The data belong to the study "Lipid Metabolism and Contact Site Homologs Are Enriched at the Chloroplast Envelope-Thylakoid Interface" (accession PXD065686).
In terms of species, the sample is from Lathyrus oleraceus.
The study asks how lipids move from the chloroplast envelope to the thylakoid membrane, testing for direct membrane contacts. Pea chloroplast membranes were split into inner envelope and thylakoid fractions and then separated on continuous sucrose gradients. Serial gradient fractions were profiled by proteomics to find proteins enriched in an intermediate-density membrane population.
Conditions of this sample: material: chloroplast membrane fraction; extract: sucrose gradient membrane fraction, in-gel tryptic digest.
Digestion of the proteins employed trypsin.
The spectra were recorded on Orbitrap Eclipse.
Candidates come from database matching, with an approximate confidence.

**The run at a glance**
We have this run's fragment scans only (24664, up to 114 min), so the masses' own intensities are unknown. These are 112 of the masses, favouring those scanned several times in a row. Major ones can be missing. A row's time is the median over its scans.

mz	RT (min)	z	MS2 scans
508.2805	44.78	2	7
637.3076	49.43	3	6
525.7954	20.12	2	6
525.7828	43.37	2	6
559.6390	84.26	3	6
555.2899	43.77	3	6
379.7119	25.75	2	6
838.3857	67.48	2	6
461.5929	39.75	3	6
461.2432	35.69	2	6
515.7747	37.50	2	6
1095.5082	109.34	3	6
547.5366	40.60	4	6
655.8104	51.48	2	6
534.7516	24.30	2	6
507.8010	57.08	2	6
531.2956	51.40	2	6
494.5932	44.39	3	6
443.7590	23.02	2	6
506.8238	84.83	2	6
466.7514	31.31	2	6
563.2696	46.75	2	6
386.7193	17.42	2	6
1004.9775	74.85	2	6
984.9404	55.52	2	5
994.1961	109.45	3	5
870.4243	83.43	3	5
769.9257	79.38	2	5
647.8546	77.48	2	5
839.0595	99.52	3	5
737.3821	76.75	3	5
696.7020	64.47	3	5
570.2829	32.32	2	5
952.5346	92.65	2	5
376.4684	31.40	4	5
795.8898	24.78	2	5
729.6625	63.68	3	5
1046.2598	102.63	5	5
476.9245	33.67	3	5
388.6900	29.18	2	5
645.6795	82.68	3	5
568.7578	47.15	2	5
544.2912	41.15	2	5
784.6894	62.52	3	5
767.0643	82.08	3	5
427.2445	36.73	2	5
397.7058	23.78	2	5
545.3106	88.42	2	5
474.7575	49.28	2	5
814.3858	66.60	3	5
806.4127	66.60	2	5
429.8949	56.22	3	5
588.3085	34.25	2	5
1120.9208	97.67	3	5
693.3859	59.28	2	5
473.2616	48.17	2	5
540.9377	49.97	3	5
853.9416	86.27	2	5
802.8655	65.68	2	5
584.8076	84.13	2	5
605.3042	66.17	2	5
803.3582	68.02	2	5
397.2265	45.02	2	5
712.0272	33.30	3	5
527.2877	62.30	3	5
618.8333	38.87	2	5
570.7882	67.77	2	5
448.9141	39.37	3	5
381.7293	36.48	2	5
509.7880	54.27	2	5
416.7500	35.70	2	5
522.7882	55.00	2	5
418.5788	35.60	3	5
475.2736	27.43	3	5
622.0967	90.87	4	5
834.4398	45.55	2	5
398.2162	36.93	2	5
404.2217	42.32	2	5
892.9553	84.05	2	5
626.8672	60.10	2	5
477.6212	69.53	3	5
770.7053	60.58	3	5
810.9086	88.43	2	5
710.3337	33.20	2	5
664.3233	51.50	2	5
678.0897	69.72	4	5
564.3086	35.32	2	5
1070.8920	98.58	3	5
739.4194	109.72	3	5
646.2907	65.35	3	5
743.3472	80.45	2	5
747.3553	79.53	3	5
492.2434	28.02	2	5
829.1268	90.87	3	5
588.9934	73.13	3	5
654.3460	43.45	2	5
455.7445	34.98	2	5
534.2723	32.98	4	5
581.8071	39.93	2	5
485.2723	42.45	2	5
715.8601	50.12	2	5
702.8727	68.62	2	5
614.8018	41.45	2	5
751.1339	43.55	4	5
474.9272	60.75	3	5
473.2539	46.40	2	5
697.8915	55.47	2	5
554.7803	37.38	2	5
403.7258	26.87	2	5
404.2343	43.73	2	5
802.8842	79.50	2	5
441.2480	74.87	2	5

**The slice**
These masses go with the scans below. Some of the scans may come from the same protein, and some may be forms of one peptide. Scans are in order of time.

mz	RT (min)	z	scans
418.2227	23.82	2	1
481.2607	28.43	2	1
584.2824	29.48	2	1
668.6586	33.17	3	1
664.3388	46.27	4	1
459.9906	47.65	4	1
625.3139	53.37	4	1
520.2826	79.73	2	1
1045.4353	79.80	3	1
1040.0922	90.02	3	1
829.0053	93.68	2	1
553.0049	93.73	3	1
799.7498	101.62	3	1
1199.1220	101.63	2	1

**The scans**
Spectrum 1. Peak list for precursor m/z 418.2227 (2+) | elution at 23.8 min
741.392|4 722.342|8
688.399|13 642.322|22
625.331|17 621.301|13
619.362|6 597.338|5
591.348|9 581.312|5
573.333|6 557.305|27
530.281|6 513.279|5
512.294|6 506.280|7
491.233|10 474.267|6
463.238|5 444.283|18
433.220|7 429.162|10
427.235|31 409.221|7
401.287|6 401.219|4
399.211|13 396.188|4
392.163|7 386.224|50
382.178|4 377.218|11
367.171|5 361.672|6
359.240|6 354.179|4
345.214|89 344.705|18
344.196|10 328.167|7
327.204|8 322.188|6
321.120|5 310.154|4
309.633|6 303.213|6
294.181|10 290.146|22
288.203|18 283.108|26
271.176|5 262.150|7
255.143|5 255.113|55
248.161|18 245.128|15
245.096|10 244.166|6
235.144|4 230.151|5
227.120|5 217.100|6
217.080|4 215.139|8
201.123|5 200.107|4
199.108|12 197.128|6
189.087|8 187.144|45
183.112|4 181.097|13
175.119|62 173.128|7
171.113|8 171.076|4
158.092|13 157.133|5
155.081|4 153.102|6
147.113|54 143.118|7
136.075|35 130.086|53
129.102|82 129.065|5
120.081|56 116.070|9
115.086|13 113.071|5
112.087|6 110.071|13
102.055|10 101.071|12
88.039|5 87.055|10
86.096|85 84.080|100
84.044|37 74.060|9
Labelled peaks:
74.06	imm T
84.08	imm K-NH3
120.08	imm F
129.10	y1-H2O
130.09	y1-NH3
147.11	y1
181.10	b2-CH4SO
217.10	a2
230.15	y2-H2O
245.10	b2
248.16	y2
327.20	y3-H2O
328.17	b3-CH4SO
344.20	int(PFV)
344.71	y6++
345.21	y3
386.22	prec-CH4SO++
392.16	b3
409.22	prec-H2O++
427.24	b4-CH4SO
444.28	y4
463.24	a4
491.23	b4
591.35	y5
625.33	b6-CH4SO
688.40	y6
Shortlist:
  M(ox)PFVPTK, probability 99%
From: Aminomethyltransferase, mitochondrial (GDCST, P49364)

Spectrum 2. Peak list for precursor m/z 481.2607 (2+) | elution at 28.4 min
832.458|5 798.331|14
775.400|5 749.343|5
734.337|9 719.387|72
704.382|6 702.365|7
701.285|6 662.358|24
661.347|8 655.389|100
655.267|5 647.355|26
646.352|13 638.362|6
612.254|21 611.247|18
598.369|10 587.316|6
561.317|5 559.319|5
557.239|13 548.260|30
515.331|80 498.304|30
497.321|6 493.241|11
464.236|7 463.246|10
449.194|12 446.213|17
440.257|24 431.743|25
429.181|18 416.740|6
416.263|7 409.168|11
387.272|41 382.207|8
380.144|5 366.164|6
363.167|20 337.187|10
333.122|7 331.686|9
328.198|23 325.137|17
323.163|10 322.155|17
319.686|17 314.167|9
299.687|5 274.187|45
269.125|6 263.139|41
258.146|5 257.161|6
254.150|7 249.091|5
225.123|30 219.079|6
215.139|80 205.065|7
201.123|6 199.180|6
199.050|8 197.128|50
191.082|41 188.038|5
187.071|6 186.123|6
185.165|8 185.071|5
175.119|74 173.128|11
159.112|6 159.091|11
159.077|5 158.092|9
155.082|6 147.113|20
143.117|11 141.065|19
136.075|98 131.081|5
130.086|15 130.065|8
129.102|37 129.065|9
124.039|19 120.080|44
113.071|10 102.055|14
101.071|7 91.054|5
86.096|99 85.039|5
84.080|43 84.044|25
Labelled peaks:
84.04	imm E-H2O
86.10	imm L/I
101.07	imm Q
102.06	a1
158.09	y1-NH3
175.12	y1
215.14	a2
225.12	b2-H2O
257.16	y2-NH3
274.19	y2
299.69	y5-CH4SO++
331.69	y5++
333.12	int(GM(ox)Q)
387.27	y3
416.74	y7++
429.18	b4-H2O
497.32	y4-H2O
498.30	y4-NH3
515.33	y4
557.24	b5-H2O
598.37	y5-CH4SO
655.39	y6-CH4SO
702.37	y6-NH3
719.39	y6
Shortlist:
  ELGM(ox)QIVR, probability 99%
From: RNA helicase (KIW84_010368, A0A9D4YJW1)

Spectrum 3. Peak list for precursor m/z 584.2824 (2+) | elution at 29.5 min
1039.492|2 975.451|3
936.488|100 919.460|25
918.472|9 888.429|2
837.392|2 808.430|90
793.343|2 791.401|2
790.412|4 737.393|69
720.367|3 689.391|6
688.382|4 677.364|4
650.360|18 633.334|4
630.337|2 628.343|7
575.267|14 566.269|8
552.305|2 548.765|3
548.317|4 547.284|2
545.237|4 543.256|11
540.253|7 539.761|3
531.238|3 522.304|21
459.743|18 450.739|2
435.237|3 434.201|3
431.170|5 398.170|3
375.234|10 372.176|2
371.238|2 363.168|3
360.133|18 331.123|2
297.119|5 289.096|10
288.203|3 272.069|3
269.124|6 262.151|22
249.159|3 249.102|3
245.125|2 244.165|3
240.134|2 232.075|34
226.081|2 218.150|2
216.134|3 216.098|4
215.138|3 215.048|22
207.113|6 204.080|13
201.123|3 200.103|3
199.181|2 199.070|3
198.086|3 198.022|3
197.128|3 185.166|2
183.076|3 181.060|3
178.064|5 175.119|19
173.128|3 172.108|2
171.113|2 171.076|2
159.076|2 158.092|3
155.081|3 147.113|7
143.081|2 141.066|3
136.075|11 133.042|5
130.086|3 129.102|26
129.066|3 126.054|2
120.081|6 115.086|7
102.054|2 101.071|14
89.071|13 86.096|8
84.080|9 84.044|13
Labelled peaks:
84.04	imm Q-NH3
86.10	imm L/I
101.07	imm Q
120.08	imm F
133.04	imm C(cam)
141.07	int(AS-H2O)
158.09	y1-NH3
159.08	int(AS)
172.11	int(QA-CO)
173.13	int(IS-CO)
175.12	y1
198.09	int(SQ-H2O)
200.10	int(QA)
201.12	int(IS)
204.08	a2
216.10	int(SQ)
232.08	b2
245.13	y2-NH3
262.15	y2
289.10	int(C(cam)Q)
360.13	b3
363.17	int(SQF)
375.23	y3
431.17	b4
434.20	int(ASQF)
459.74	y8-H2O++
522.30	y4
539.76	y9-H2O++
540.25	y9-NH3++
548.77	y9++
633.33	y5-NH3
650.36	y5
720.37	y6-NH3
737.39	y6
790.41	y7-H2O
791.40	y7-NH3
808.43	y7
918.47	y8-H2O
919.46	y8-NH3
936.49	y8
Shortlist:
  AC(cam)QASQFISR, probability 99%
From: Mitochondrial ATP synthase subunit G protein (KIW84_070559, A0A9D4ZUL7)

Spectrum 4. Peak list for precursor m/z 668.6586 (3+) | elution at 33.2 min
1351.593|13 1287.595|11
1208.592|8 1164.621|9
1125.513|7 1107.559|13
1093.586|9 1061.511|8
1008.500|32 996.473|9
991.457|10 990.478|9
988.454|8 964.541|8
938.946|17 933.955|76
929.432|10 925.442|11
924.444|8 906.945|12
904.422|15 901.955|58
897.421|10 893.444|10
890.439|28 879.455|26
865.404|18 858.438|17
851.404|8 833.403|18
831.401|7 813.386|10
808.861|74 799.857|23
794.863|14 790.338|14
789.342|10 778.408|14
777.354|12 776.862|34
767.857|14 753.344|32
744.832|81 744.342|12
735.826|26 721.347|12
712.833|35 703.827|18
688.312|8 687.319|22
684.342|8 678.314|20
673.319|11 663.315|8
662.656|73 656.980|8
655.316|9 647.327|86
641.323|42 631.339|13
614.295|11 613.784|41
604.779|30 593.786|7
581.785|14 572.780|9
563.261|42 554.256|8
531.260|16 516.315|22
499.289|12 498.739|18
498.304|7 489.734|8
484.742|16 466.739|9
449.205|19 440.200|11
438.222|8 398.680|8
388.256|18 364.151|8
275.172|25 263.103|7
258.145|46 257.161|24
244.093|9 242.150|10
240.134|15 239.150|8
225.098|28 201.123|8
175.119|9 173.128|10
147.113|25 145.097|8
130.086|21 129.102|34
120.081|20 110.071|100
Labelled peaks:
110.07	imm H
120.08	imm F
129.10	y1-H2O
130.09	y1-NH3
147.11	y1
173.13	int(TV-CO)
201.12	int(TV)
225.10	b2
242.15	int(QL)
244.09	int(DQ)
257.16	y2-H2O
258.15	y2-NH3
263.10	int(FD)
275.17	y2
364.15	int(TFD)
388.26	y3
398.68	b8++
438.22	b4
440.20	b9-H2O++
449.21	b9++
489.73	b10-H2O++
498.30	y4-H2O
498.74	b10++
499.29	y4-NH3
516.32	y4
554.26	b11-H2O++
563.26	b11++
604.78	b12-H2O++
613.78	b12++
631.34	y5
647.33	prec-CH4SO+++
662.66	prec-H2O+++
678.31	b13-H2O++
687.32	b13++
735.83	b14-H2O++
744.83	b14++
778.41	y6
799.86	b15-H2O++
808.86	b15++
833.40	b9-CH4SO
858.44	y16-CH4SO++
865.40	b16++
879.46	y7
890.44	y16++
901.96	y17-CH4SO++
925.44	y17-NH3++
929.43	b17++
933.96	y17++
996.47	b10
1008.50	y8
1061.51	b11-CH4SO
1125.51	b11
Shortlist:
  HSGRPGGM(ox)TVETFDQLQK, probability 99%
From: Large ribosomal subunit protein uL13c (KIW84_044098, A0A9D4XGX6)

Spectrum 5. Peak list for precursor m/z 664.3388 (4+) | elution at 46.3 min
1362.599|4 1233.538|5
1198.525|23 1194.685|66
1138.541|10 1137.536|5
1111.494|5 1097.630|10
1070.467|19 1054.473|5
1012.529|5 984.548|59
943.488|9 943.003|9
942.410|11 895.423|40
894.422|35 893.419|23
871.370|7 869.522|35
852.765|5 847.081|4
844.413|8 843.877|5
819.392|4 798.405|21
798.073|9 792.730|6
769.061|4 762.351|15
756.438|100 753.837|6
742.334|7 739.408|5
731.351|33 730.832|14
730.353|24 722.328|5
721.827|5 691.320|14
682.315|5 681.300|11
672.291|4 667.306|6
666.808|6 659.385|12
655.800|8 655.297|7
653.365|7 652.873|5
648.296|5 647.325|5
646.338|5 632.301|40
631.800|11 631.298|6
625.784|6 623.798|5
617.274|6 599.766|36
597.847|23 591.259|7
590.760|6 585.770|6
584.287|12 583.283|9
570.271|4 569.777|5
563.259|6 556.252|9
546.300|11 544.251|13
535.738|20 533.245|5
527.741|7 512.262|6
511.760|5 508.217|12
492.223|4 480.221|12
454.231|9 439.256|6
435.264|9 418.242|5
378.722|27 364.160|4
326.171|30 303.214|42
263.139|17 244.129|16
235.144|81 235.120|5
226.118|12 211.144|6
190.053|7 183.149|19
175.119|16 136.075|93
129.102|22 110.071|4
Labelled peaks:
110.07	imm H
136.08	imm Y
175.12	y1
183.15	int(PI-CO)
211.14	int(PI)
226.12	int(QP)
235.12	int(HP)
235.14	a2
244.13	int(DK)
263.14	b2
303.21	y2
326.17	int(PID)
364.16	int(PEH)
378.72	y6++
418.24	y3
435.26	y7++
439.26	int(PIDL)
454.23	int(QPID)
546.30	y4
563.26	int(PHEAQ)
597.85	y10++
652.87	y11-H2O++
653.37	y11-NH3++
659.39	y5
666.81	b12++
667.31	b12++ isotope
691.32	int(PHEAQQ)
721.83	b13-H2O++
722.33	b13-H2O++ isotope
730.83	b13++
739.41	y6-NH3
756.44	y6
769.06	y20+++
798.07	y21+++
798.41	y21+++ isotope
869.52	y7
893.42	b16++
943.00	y16++
984.55	y8
1097.63	y9
1194.69	y10
Shortlist:
  VYSGPEHPHEAQQPIDLPLQDKR, probability 99%
From: Large ribosomal subunit protein uL13c (KIW84_044098, A0A9D4XGX6)

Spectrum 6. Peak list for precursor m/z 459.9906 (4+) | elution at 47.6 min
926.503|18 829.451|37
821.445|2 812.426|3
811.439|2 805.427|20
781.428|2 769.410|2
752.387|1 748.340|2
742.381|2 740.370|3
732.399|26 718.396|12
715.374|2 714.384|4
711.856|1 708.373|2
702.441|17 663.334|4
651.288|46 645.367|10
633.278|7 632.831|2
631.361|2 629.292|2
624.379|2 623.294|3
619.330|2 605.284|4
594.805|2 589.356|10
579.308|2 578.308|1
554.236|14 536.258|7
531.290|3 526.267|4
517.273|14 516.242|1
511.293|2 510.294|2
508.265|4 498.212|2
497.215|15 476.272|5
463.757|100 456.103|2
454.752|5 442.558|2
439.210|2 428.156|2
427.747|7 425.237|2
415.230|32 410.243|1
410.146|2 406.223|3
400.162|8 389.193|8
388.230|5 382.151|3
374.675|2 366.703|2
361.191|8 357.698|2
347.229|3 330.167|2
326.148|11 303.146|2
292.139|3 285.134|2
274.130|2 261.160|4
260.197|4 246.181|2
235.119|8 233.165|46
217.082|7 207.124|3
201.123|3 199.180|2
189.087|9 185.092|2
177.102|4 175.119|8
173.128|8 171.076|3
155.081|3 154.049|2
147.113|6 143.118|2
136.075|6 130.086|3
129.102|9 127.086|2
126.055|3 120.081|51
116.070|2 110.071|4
Labelled peaks:
110.07	imm H
120.08	imm F
127.09	int(PG-CO)
155.08	int(PG)
175.12	y1
185.09	int(PS)
207.12	int(PH-CO)
233.17	a2
235.12	int(PH)
261.16	b2
285.13	int(HF)
292.14	int(GPH)
357.70	y6-H2O++
366.70	y6++
388.23	y3
389.19	int(PGPH)
400.16	int(HFD)
406.22	y7-H2O++
410.24	int(PPSK)
415.23	b4
439.21	int(GPHF)
442.56	y11+++
454.75	y8-H2O++
463.76	y8++
497.22	int(PHFD)
517.27	y4
526.27	y14+++
536.26	int(PGPHF)
594.81	y10++
645.37	y5
651.29	int(PGPHFD)
663.33	y11++
711.86	y12++
714.38	y6-H2O
715.37	y6-NH3
732.40	y6
740.37	y13++
811.44	y7-H2O
812.43	y7-NH3
829.45	y7
926.50	y8
Shortlist:
  FIPGPHFDPPSKENVR, probability 99%
From: EF-hand domain-containing protein (KIW84_046221, A0A9D4XQE1)

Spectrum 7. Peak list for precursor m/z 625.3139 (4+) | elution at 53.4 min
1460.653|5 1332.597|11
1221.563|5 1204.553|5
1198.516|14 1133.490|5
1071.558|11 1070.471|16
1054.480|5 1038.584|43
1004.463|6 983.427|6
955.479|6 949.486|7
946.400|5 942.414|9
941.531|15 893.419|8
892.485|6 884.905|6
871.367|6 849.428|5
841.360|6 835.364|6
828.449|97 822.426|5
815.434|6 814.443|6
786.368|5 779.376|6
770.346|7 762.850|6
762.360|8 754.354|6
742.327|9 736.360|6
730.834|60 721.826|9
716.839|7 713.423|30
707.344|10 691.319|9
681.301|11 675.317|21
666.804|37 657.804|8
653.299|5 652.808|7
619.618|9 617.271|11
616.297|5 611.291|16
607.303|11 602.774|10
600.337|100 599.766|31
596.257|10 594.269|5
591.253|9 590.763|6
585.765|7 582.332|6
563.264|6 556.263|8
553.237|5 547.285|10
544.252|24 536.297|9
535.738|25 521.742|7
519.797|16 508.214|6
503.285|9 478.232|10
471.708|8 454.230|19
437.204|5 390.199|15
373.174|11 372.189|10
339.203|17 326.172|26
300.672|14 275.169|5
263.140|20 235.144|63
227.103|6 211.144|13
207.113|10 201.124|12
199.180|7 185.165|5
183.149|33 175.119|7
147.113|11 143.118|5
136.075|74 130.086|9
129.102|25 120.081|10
Relative to scan 5, the neutral mass is about 156.10 Da lighter. Recurring here: scan 5's b2, b12++, b13++ and b16++. Moved by the same mass, divided by the ion's charge: scan 5's y2 to 147.11 (y1 here), y4 to 390.20 (y3 here), y5 to 503.29 (y4 here), y6 to 600.34 (y5 here), y6++ to 300.67 (y5++ here).
Labelled peaks:
129.10	y1-H2O
130.09	y1-NH3
136.08	imm Y
147.11	y1
183.15	int(PI-CO)
211.14	int(PI)
227.10	int(PE)
235.14	a2
263.14	b2
300.67	y5++
326.17	int(PID)
339.20	int(QPI)
372.19	y3-H2O
373.17	y3-NH3
390.20	y3
454.23	int(QPID)
503.29	y4
519.80	y9++
582.33	y5-H2O
600.34	y5
602.77	b11++
657.80	b12-H2O++
666.80	b12++
691.32	int(PHEAQQ)
713.42	y6
721.83	b13-H2O++
730.83	b13++
770.35	b7
828.45	y7
884.91	b16-NH3++
893.42	b16++
941.53	y8
1004.46	b9
1038.58	y9
1133.49	b10
1204.55	b11
1332.60	b12
1460.65	b13
Shortlist:
  VYSGPEHPHEAQQPIDLPLQDK, probability 99%
From: Large ribosomal subunit protein uL13c (KIW84_044098, A0A9D4XGX6)

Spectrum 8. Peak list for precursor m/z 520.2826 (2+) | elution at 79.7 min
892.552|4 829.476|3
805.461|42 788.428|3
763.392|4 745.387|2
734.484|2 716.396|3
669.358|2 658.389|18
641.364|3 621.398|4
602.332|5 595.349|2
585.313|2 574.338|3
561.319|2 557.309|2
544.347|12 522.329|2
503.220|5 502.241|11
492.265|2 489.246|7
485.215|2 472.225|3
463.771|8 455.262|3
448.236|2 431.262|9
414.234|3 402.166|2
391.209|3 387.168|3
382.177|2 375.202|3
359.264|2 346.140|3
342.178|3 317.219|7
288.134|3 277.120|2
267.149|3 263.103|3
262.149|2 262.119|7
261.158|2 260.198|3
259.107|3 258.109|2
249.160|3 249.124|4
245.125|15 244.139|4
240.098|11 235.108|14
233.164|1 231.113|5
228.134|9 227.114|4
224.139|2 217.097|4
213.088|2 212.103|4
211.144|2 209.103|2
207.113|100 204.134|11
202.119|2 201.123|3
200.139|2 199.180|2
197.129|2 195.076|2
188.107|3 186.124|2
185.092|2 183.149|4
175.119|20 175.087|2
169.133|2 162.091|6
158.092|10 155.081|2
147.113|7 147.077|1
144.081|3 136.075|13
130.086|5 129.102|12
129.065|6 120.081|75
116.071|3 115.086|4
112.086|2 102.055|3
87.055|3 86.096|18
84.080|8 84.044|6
Labelled peaks:
84.08	imm K-NH3
86.10	imm L/I
87.06	imm N
120.08	imm F
129.10	y1-H2O
130.09	y1-NH3
147.11	y1
186.12	y2-H2O
200.14	int(NL-CO)
204.13	y2
207.11	a2
217.10	b2-H2O
228.13	int(NL)
235.11	b2
262.12	int(FN)
317.22	y3
342.18	int(NLN)
375.20	int(FNL)
382.18	b3
414.23	y4-NH3
431.26	y4
455.26	int(NLNI)
489.25	int(FNLN)
544.35	y5
641.36	y6-NH3
658.39	y6
788.43	y7-NH3
805.46	y7
Shortlist:
  SFFNLNIGK, probability 99%
From: DUF3598 domain-containing protein (KIW84_011804, A0A9D5GVJ3)

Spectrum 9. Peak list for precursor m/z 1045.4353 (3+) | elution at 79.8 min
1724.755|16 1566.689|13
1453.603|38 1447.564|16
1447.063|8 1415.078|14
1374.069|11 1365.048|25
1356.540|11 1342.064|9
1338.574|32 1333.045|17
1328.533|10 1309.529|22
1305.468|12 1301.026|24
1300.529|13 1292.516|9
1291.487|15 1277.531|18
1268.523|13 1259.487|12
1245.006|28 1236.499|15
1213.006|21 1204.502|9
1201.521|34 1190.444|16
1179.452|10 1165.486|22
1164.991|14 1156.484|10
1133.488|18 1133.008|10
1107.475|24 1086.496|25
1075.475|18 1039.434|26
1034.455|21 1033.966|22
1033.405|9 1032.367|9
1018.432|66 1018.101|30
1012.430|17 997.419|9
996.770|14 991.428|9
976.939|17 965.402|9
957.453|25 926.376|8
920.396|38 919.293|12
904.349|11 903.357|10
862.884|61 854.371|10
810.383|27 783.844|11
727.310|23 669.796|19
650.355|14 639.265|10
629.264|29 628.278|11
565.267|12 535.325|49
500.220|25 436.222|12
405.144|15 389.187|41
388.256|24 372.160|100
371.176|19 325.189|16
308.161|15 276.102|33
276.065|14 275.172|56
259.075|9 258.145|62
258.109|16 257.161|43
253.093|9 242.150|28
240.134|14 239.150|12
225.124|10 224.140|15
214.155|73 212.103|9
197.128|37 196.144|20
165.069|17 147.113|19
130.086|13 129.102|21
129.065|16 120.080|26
Labelled peaks:
120.08	imm F
129.10	y1-H2O
130.09	y1-NH3
147.11	y1
214.16	a2
224.14	b2-H2O
225.12	b2-NH3
242.15	b2
253.09	int(DH)
257.16	y2-H2O
258.11	int(QE)
258.15	y2-NH3
275.17	y2
276.07	int(C(cam)D)
276.10	int(M(ox)Q)
325.19	b3-CH4SO
371.18	b3-H2O
372.16	b3-NH3
388.26	y3
389.19	b3
405.14	int(M(ox)QE)
500.22	b4-NH3
535.33	y4
628.28	b5-H2O
629.26	b5-NH3
650.36	y5
669.80	y10++
727.31	y11++
783.84	y12++
810.38	y6
854.37	y14-NH3++
862.88	y14++
920.40	y15++
957.45	y7
976.94	y16++
1033.97	y17++
1039.43	prec-H2O+++
1075.48	y18-CH4SO++
1086.50	y8
1107.48	y18++
1156.48	y19-NH3++
1164.99	y19++
1165.49	y19++ isotope
1201.52	y9
1213.01	y20-CH4SO++
1236.50	y20-NH3++
1245.01	y20++
1277.53	y21-CH4SO++
1291.49	b21-H2O++
1300.53	y21-H2O++
1301.03	y21-NH3++
1309.53	y21++
1338.57	y10
1365.05	y22-NH3++
1415.08	y23-CH4SO++
1447.06	y23++
1447.56	y23++ isotope
1453.60	y11
1566.69	y12
1724.76	y14
Shortlist:
  QIM(ox)QEC(cam)DM(ox)NLDGTIDHDEFC(cam)DFIQK, probability 99%
From: EF-hand domain-containing protein (KIW84_046221, A0A9D4XQE1)

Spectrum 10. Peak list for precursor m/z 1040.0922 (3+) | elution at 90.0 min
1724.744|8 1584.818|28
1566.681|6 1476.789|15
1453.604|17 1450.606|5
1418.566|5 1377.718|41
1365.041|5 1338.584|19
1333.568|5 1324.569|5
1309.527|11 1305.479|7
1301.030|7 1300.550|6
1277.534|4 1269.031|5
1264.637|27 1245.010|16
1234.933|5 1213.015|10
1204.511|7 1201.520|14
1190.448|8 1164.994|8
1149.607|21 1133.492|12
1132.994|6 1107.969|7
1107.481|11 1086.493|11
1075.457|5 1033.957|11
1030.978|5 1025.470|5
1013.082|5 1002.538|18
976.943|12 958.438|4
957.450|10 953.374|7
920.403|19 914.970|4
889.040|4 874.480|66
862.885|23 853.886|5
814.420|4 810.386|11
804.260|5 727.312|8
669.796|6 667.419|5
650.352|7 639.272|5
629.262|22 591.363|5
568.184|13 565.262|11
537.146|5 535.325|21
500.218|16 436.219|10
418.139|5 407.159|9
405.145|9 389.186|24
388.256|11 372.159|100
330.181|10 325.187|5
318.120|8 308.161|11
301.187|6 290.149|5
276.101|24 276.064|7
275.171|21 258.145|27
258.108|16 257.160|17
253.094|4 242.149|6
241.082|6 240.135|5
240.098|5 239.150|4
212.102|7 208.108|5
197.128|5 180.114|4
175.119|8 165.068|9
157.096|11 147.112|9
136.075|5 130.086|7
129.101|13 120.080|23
Against scan 9, this peptide measures about 16.03 Da lighter. Recurring here: that scan's y11, y11++, y12, y14, y14++, y15++, y16++ and y17++.
Labelled peaks:
120.08	imm F
129.10	y1-H2O
130.09	y1-NH3
147.11	y1
240.10	int(QE-H2O)
242.15	b2
253.09	int(DH)
257.16	y2-H2O
258.11	int(QE)
258.15	y2-NH3
275.17	y2
276.06	int(C(cam)D)
276.10	int(M(ox)Q)
325.19	b3-CH4SO
372.16	b3-NH3
388.26	y3
389.19	b3
405.15	int(M(ox)QE)
418.14	int(QEC(cam))
500.22	b4-NH3
535.33	y4
629.26	b5-NH3
650.35	y5
669.80	y10++
727.31	y11++
810.39	y6
853.89	y14-H2O++
862.89	y14++
920.40	y15++
957.45	y7
976.94	y16++
1033.96	y17++
1086.49	y8
1201.52	y9
1338.58	y10
1453.60	y11
1566.68	y12
1724.74	y14
Shortlist:
  QIM(ox)QEC(cam)DMNLDGTIDHDEFC(cam)DFIQK, probability 75%
  QIMQEC(cam)DM(ox)NLDGTIDHDEFC(cam)DFIQK, probability 15%
From: EF-hand domain-containing protein (KIW84_046221, A0A9D4XQE1)

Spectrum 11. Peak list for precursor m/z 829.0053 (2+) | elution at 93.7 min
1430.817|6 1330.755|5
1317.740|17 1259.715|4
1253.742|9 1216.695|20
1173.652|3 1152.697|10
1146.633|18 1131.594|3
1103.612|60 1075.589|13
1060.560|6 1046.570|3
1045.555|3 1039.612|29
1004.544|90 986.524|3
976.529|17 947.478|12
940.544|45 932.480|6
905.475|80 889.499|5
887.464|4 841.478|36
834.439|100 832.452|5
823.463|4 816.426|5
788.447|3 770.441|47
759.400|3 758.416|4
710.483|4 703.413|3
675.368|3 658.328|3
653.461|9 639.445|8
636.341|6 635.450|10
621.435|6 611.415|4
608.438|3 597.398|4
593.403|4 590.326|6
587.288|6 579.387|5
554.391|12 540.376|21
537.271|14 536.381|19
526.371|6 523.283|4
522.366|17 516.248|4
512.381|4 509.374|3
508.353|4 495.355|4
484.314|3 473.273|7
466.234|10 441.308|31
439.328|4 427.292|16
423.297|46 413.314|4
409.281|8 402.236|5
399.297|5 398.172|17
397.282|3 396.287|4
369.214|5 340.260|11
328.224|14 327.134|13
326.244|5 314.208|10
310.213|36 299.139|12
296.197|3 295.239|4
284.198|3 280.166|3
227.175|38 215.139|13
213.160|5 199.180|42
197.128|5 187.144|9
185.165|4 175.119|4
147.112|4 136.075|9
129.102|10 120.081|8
Labelled peaks:
129.10	y1-H2O
147.11	y1
185.17	int(LV-CO)
187.14	int(LT-CO)
197.13	int(LT-H2O)
199.18	a2
213.16	int(LV)
215.14	int(LT)
227.18	b2
296.20	int(TLV-H2O)
314.21	int(TLV)
340.26	b3
369.21	int(VAPT)
402.24	y4-CH4SO
413.31	a4
423.30	b4-H2O
427.29	int(LTLV)
441.31	b4
466.23	y4
473.27	y5-CH4SO
516.25	int(PTVAM(ox))
536.38	b5-H2O
537.27	y5
554.39	b5
587.29	int(PTVAM(ox)A)
635.45	b6-H2O
636.34	y6
653.46	b6
770.44	y8-CH4SO
816.43	y8-H2O
834.44	y8
841.48	y9-CH4SO
887.46	y9-H2O
905.48	y9
940.54	y10-CH4SO
986.52	y10-H2O
1004.54	y10
1039.61	y11-CH4SO
1103.61	y11
1152.70	y12-CH4SO
1216.70	y12
1253.74	y13-CH4SO
1317.74	y13
1430.82	y14
Shortlist:
  LILTLVVAPTVAM(ox)ATK, probability 99%
From: EF-hand domain-containing protein (KIW84_046221, A0A9D4XQE1)
Further peaks fit a co-eluting peptide: IITHPNFNGNTLDNDIMLIKLSSPATLNSR (4+), giving y1 175.12, b3 328.22, y5 590.33, y7 758.42, y9 932.48, y11 1173.65

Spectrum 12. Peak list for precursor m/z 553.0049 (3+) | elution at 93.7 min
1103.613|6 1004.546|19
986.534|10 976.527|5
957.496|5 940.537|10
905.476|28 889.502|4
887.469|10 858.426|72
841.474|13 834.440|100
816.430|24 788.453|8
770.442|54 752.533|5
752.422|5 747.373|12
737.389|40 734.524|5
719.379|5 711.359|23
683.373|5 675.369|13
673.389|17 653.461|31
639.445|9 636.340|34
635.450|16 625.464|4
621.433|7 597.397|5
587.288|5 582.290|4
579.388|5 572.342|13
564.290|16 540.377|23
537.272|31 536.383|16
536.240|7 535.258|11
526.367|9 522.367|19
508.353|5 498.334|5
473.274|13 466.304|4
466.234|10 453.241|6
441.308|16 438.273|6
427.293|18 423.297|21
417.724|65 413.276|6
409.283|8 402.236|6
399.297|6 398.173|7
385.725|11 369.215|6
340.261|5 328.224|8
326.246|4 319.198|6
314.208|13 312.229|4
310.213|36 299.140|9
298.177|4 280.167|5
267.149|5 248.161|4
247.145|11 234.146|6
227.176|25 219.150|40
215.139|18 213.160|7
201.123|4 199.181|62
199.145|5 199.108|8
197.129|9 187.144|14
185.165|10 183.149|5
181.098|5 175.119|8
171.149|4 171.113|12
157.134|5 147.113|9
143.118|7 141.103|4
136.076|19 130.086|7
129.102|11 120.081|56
Same neutral mass as scan 11, at another charge and at about the same time. Recurring here: that scan's y1, y4, y5, y6, y8, y9, y10 and y11.
Labelled peaks:
129.10	y1-H2O
130.09	y1-NH3
143.12	int(VA-CO)
147.11	y1
171.11	int(VA)
171.15	int(VV-CO)
181.10	int(PT-H2O)
185.17	int(LV-CO)
187.14	int(LT-CO)
197.13	int(LT-H2O)
199.11	int(PT)
199.15	int(VV)
199.18	a2
201.12	int(TV)
213.16	int(LV)
215.14	int(LT)
227.18	b2
248.16	y2
280.17	int(PTV-H2O)
298.18	int(PTV)
310.21	int(ILT-H2O)
312.23	int(LVV)
314.21	int(TLV)
319.20	y3
328.22	int(ILT)
340.26	b3
369.22	int(VAPT)
385.73	y8-CH4SO++
402.24	y4-CH4SO
413.28	int(TLVV)
417.72	y8++
423.30	b4-H2O
427.29	int(LTLV)
441.31	b4
453.24	y9++
466.23	y4
473.27	y5-CH4SO
536.38	b5-H2O
537.27	y5
572.34	y6-CH4SO
587.29	int(PTVAM(ox)A)
625.46	a6
635.45	b6-H2O
636.34	y6
653.46	b6
673.39	y7-CH4SO
719.38	y7-H2O
734.52	b7-H2O
737.39	y7
752.53	b7
770.44	y8-CH4SO
816.43	y8-H2O
834.44	y8
841.47	y9-CH4SO
887.47	y9-H2O
905.48	y9
986.53	y10-H2O
1004.55	y10
1103.61	y11
Shortlist:
  LILTLVVAPTVAM(ox)ATK, probability 99%
From: EF-hand domain-containing protein (KIW84_046221, A0A9D4XQE1)

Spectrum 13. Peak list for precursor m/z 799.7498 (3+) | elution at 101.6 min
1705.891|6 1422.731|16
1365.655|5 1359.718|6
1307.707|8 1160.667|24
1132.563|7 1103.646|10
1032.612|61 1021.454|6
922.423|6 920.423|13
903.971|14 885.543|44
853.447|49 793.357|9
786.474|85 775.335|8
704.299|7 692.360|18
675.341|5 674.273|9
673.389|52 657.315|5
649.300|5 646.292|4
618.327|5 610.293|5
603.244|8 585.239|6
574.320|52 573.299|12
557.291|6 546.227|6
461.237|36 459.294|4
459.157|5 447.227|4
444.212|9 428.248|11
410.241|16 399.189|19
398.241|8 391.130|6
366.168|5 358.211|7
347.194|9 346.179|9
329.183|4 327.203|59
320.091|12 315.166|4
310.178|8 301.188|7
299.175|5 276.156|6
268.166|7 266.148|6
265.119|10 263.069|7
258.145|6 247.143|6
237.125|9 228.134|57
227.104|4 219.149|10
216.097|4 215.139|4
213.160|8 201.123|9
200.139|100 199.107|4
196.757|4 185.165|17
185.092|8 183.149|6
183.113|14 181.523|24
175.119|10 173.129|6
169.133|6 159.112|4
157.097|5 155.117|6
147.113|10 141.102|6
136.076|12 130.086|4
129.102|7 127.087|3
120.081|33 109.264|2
Labelled peaks:
120.08	imm F
129.10	y1-H2O
130.09	y1-NH3
136.08	imm Y
147.11	y1
157.10	int(PS-CO)
173.13	int(VT-CO)
183.11	int(VT-H2O)
185.09	int(PS)
185.17	int(LV-CO)
199.11	int(TP)
200.14	a2
201.12	int(VT)
213.16	int(LV)
219.15	int(FV-CO)
228.13	b2
237.13	int(TY-CO)
247.14	int(FV)
258.15	y2-H2O
263.07	int(DM(ox))
265.12	int(TY)
276.16	y2
299.18	int(INA)
310.18	b3-NH3
320.09	int(DM(ox)G)
327.20	b3
329.18	y3-H2O
347.19	y3
366.17	int(TYT)
391.13	int(DM(ox)GA)
398.24	int(VINA)
399.19	int(PSVD)
410.24	b4-H2O
428.25	b4
444.21	y4-NH3
461.24	y4
546.23	int(PSVDM(ox))
557.29	y5-NH3
573.30	b5-H2O
574.32	y5
603.24	int(PSVDM(ox)G)
673.39	y6
675.34	b6-NH3
692.36	b6
786.47	y7
853.45	y16++
885.54	y8
903.97	y17++
1032.61	y9
1103.65	y10
1160.67	y11
1307.71	y12
1422.73	y13
1705.89	y16
Shortlist:
  NLVTYTPSVDM(ox)GAFVIVINAEK, probability 99%
From: Large ribosomal subunit protein uL13c (KIW84_044098, A0A9D4XGX6)

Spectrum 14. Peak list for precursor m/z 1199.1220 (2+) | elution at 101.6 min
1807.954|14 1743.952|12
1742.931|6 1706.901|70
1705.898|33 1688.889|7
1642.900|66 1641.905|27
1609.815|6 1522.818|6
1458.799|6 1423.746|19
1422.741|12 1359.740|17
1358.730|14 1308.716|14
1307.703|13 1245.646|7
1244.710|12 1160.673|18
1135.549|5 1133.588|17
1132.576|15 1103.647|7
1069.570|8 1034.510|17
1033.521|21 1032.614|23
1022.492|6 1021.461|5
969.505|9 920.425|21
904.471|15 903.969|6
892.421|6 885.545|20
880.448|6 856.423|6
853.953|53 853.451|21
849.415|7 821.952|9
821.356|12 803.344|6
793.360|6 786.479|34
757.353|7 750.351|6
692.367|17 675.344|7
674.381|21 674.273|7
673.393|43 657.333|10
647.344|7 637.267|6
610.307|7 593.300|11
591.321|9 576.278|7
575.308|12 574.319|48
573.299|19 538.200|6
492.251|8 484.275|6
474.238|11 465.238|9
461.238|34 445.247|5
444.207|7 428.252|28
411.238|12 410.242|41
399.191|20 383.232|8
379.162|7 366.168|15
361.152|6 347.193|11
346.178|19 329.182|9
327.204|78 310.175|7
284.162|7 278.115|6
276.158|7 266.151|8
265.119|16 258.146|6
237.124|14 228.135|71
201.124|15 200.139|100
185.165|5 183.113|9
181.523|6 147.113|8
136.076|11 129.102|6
The same neutral mass as scan 13, in a different charge state and at about the same time. Recurring here: scan 13's y9, y10, y11, y12, y13, y16, y16++ and y17++.
Labelled peaks:
129.10	y1-H2O
136.08	imm Y
147.11	y1
183.11	int(VT-H2O)
200.14	a2
201.12	int(VT)
228.14	b2
237.12	int(TY-CO)
258.15	y2-H2O
265.12	int(TY)
266.15	int(PSV-H2O)
276.16	y2
284.16	int(PSV)
310.18	b3-NH3
327.20	b3
329.18	y3-H2O
347.19	y3
366.17	int(TYT)
399.19	int(PSVD)
410.24	b4-H2O
428.25	b4
444.21	y4-NH3
461.24	y4
465.24	int(VTYT)
573.30	b5-H2O
574.32	y5
591.32	b5
673.39	y6
675.34	b6-NH3
692.37	b6
786.48	y7
853.45	y16++
885.55	y8
903.97	y17++
1032.61	y9
1103.65	y10
1133.59	y21-NH3++
1160.67	y11
1307.70	y12
1308.72	y12 isotope
1358.73	y13-CH4SO
1359.74	y13-CH4SO isotope
1422.74	y13
1423.75	y13 isotope
1688.89	y16-NH3
1705.90	y16
1742.93	y17-CH4SO
Shortlist:
  NLVTYTPSVDM(ox)GAFVIVINAEK, probability 99%
From: Large ribosomal subunit protein uL13c (KIW84_044098, A0A9D4XGX6)

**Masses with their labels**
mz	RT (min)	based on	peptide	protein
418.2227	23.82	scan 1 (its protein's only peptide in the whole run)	M(ox)PFVPTK	GDCST (rests on one peptide)
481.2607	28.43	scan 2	ELGM(ox)QIVR	RNA helicase (A0A9D4YJW1)
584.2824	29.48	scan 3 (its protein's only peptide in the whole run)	AC(cam)QASQFISR	Mitochondrial ATP synthase subunit G protein (A0A9D4ZUL7) (rests on one peptide)
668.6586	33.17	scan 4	HSGRPGGM(ox)TVETFDQLQK	Large ribosomal subunit protein uL13c (A0A9D4XGX6)
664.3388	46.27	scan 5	VYSGPEHPHEAQQPIDLPLQDKR	Large ribosomal subunit protein uL13c (A0A9D4XGX6)
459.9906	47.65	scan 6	FIPGPHFDPPSKENVR	EF-hand domain-containing protein (A0A9D4XQE1)
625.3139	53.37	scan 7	VYSGPEHPHEAQQPIDLPLQDK	Large ribosomal subunit protein uL13c (A0A9D4XGX6)
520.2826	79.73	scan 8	SFFNLNIGK	DUF3598 domain-containing protein (A0A9D5GVJ3)
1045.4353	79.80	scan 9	QIM(ox)QEC(cam)DM(ox)NLDGTIDHDEFC(cam)DFIQK	EF-hand domain-containing protein (A0A9D4XQE1)
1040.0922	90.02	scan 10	QIM(ox)QEC(cam)DMNLDGTIDHDEFC(cam)DFIQK (site uncertain)	EF-hand domain-containing protein (A0A9D4XQE1)
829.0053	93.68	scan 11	LILTLVVAPTVAM(ox)ATK	EF-hand domain-containing protein (A0A9D4XQE1)
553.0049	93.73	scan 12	LILTLVVAPTVAM(ox)ATK	EF-hand domain-containing protein (A0A9D4XQE1)
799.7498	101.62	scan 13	NLVTYTPSVDM(ox)GAFVIVINAEK	Large ribosomal subunit protein uL13c (A0A9D4XGX6)
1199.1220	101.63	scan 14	NLVTYTPSVDM(ox)GAFVIVINAEK	Large ribosomal subunit protein uL13c (A0A9D4XGX6)

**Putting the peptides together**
- Scans 4, 5, 7, 13 and 14: 4 peptides of Large ribosomal subunit protein uL13c (KIW84_044098, A0A9D4XGX6). These scans cover residues 131-152, 168-185 and 215-237 of its 242 residues.
- Scans 6, 9, 10, 11 and 12: 3 peptides of EF-hand domain-containing protein (KIW84_046221, A0A9D4XQE1). These scans cover residues 57-97 and 110-125 of its 166 residues.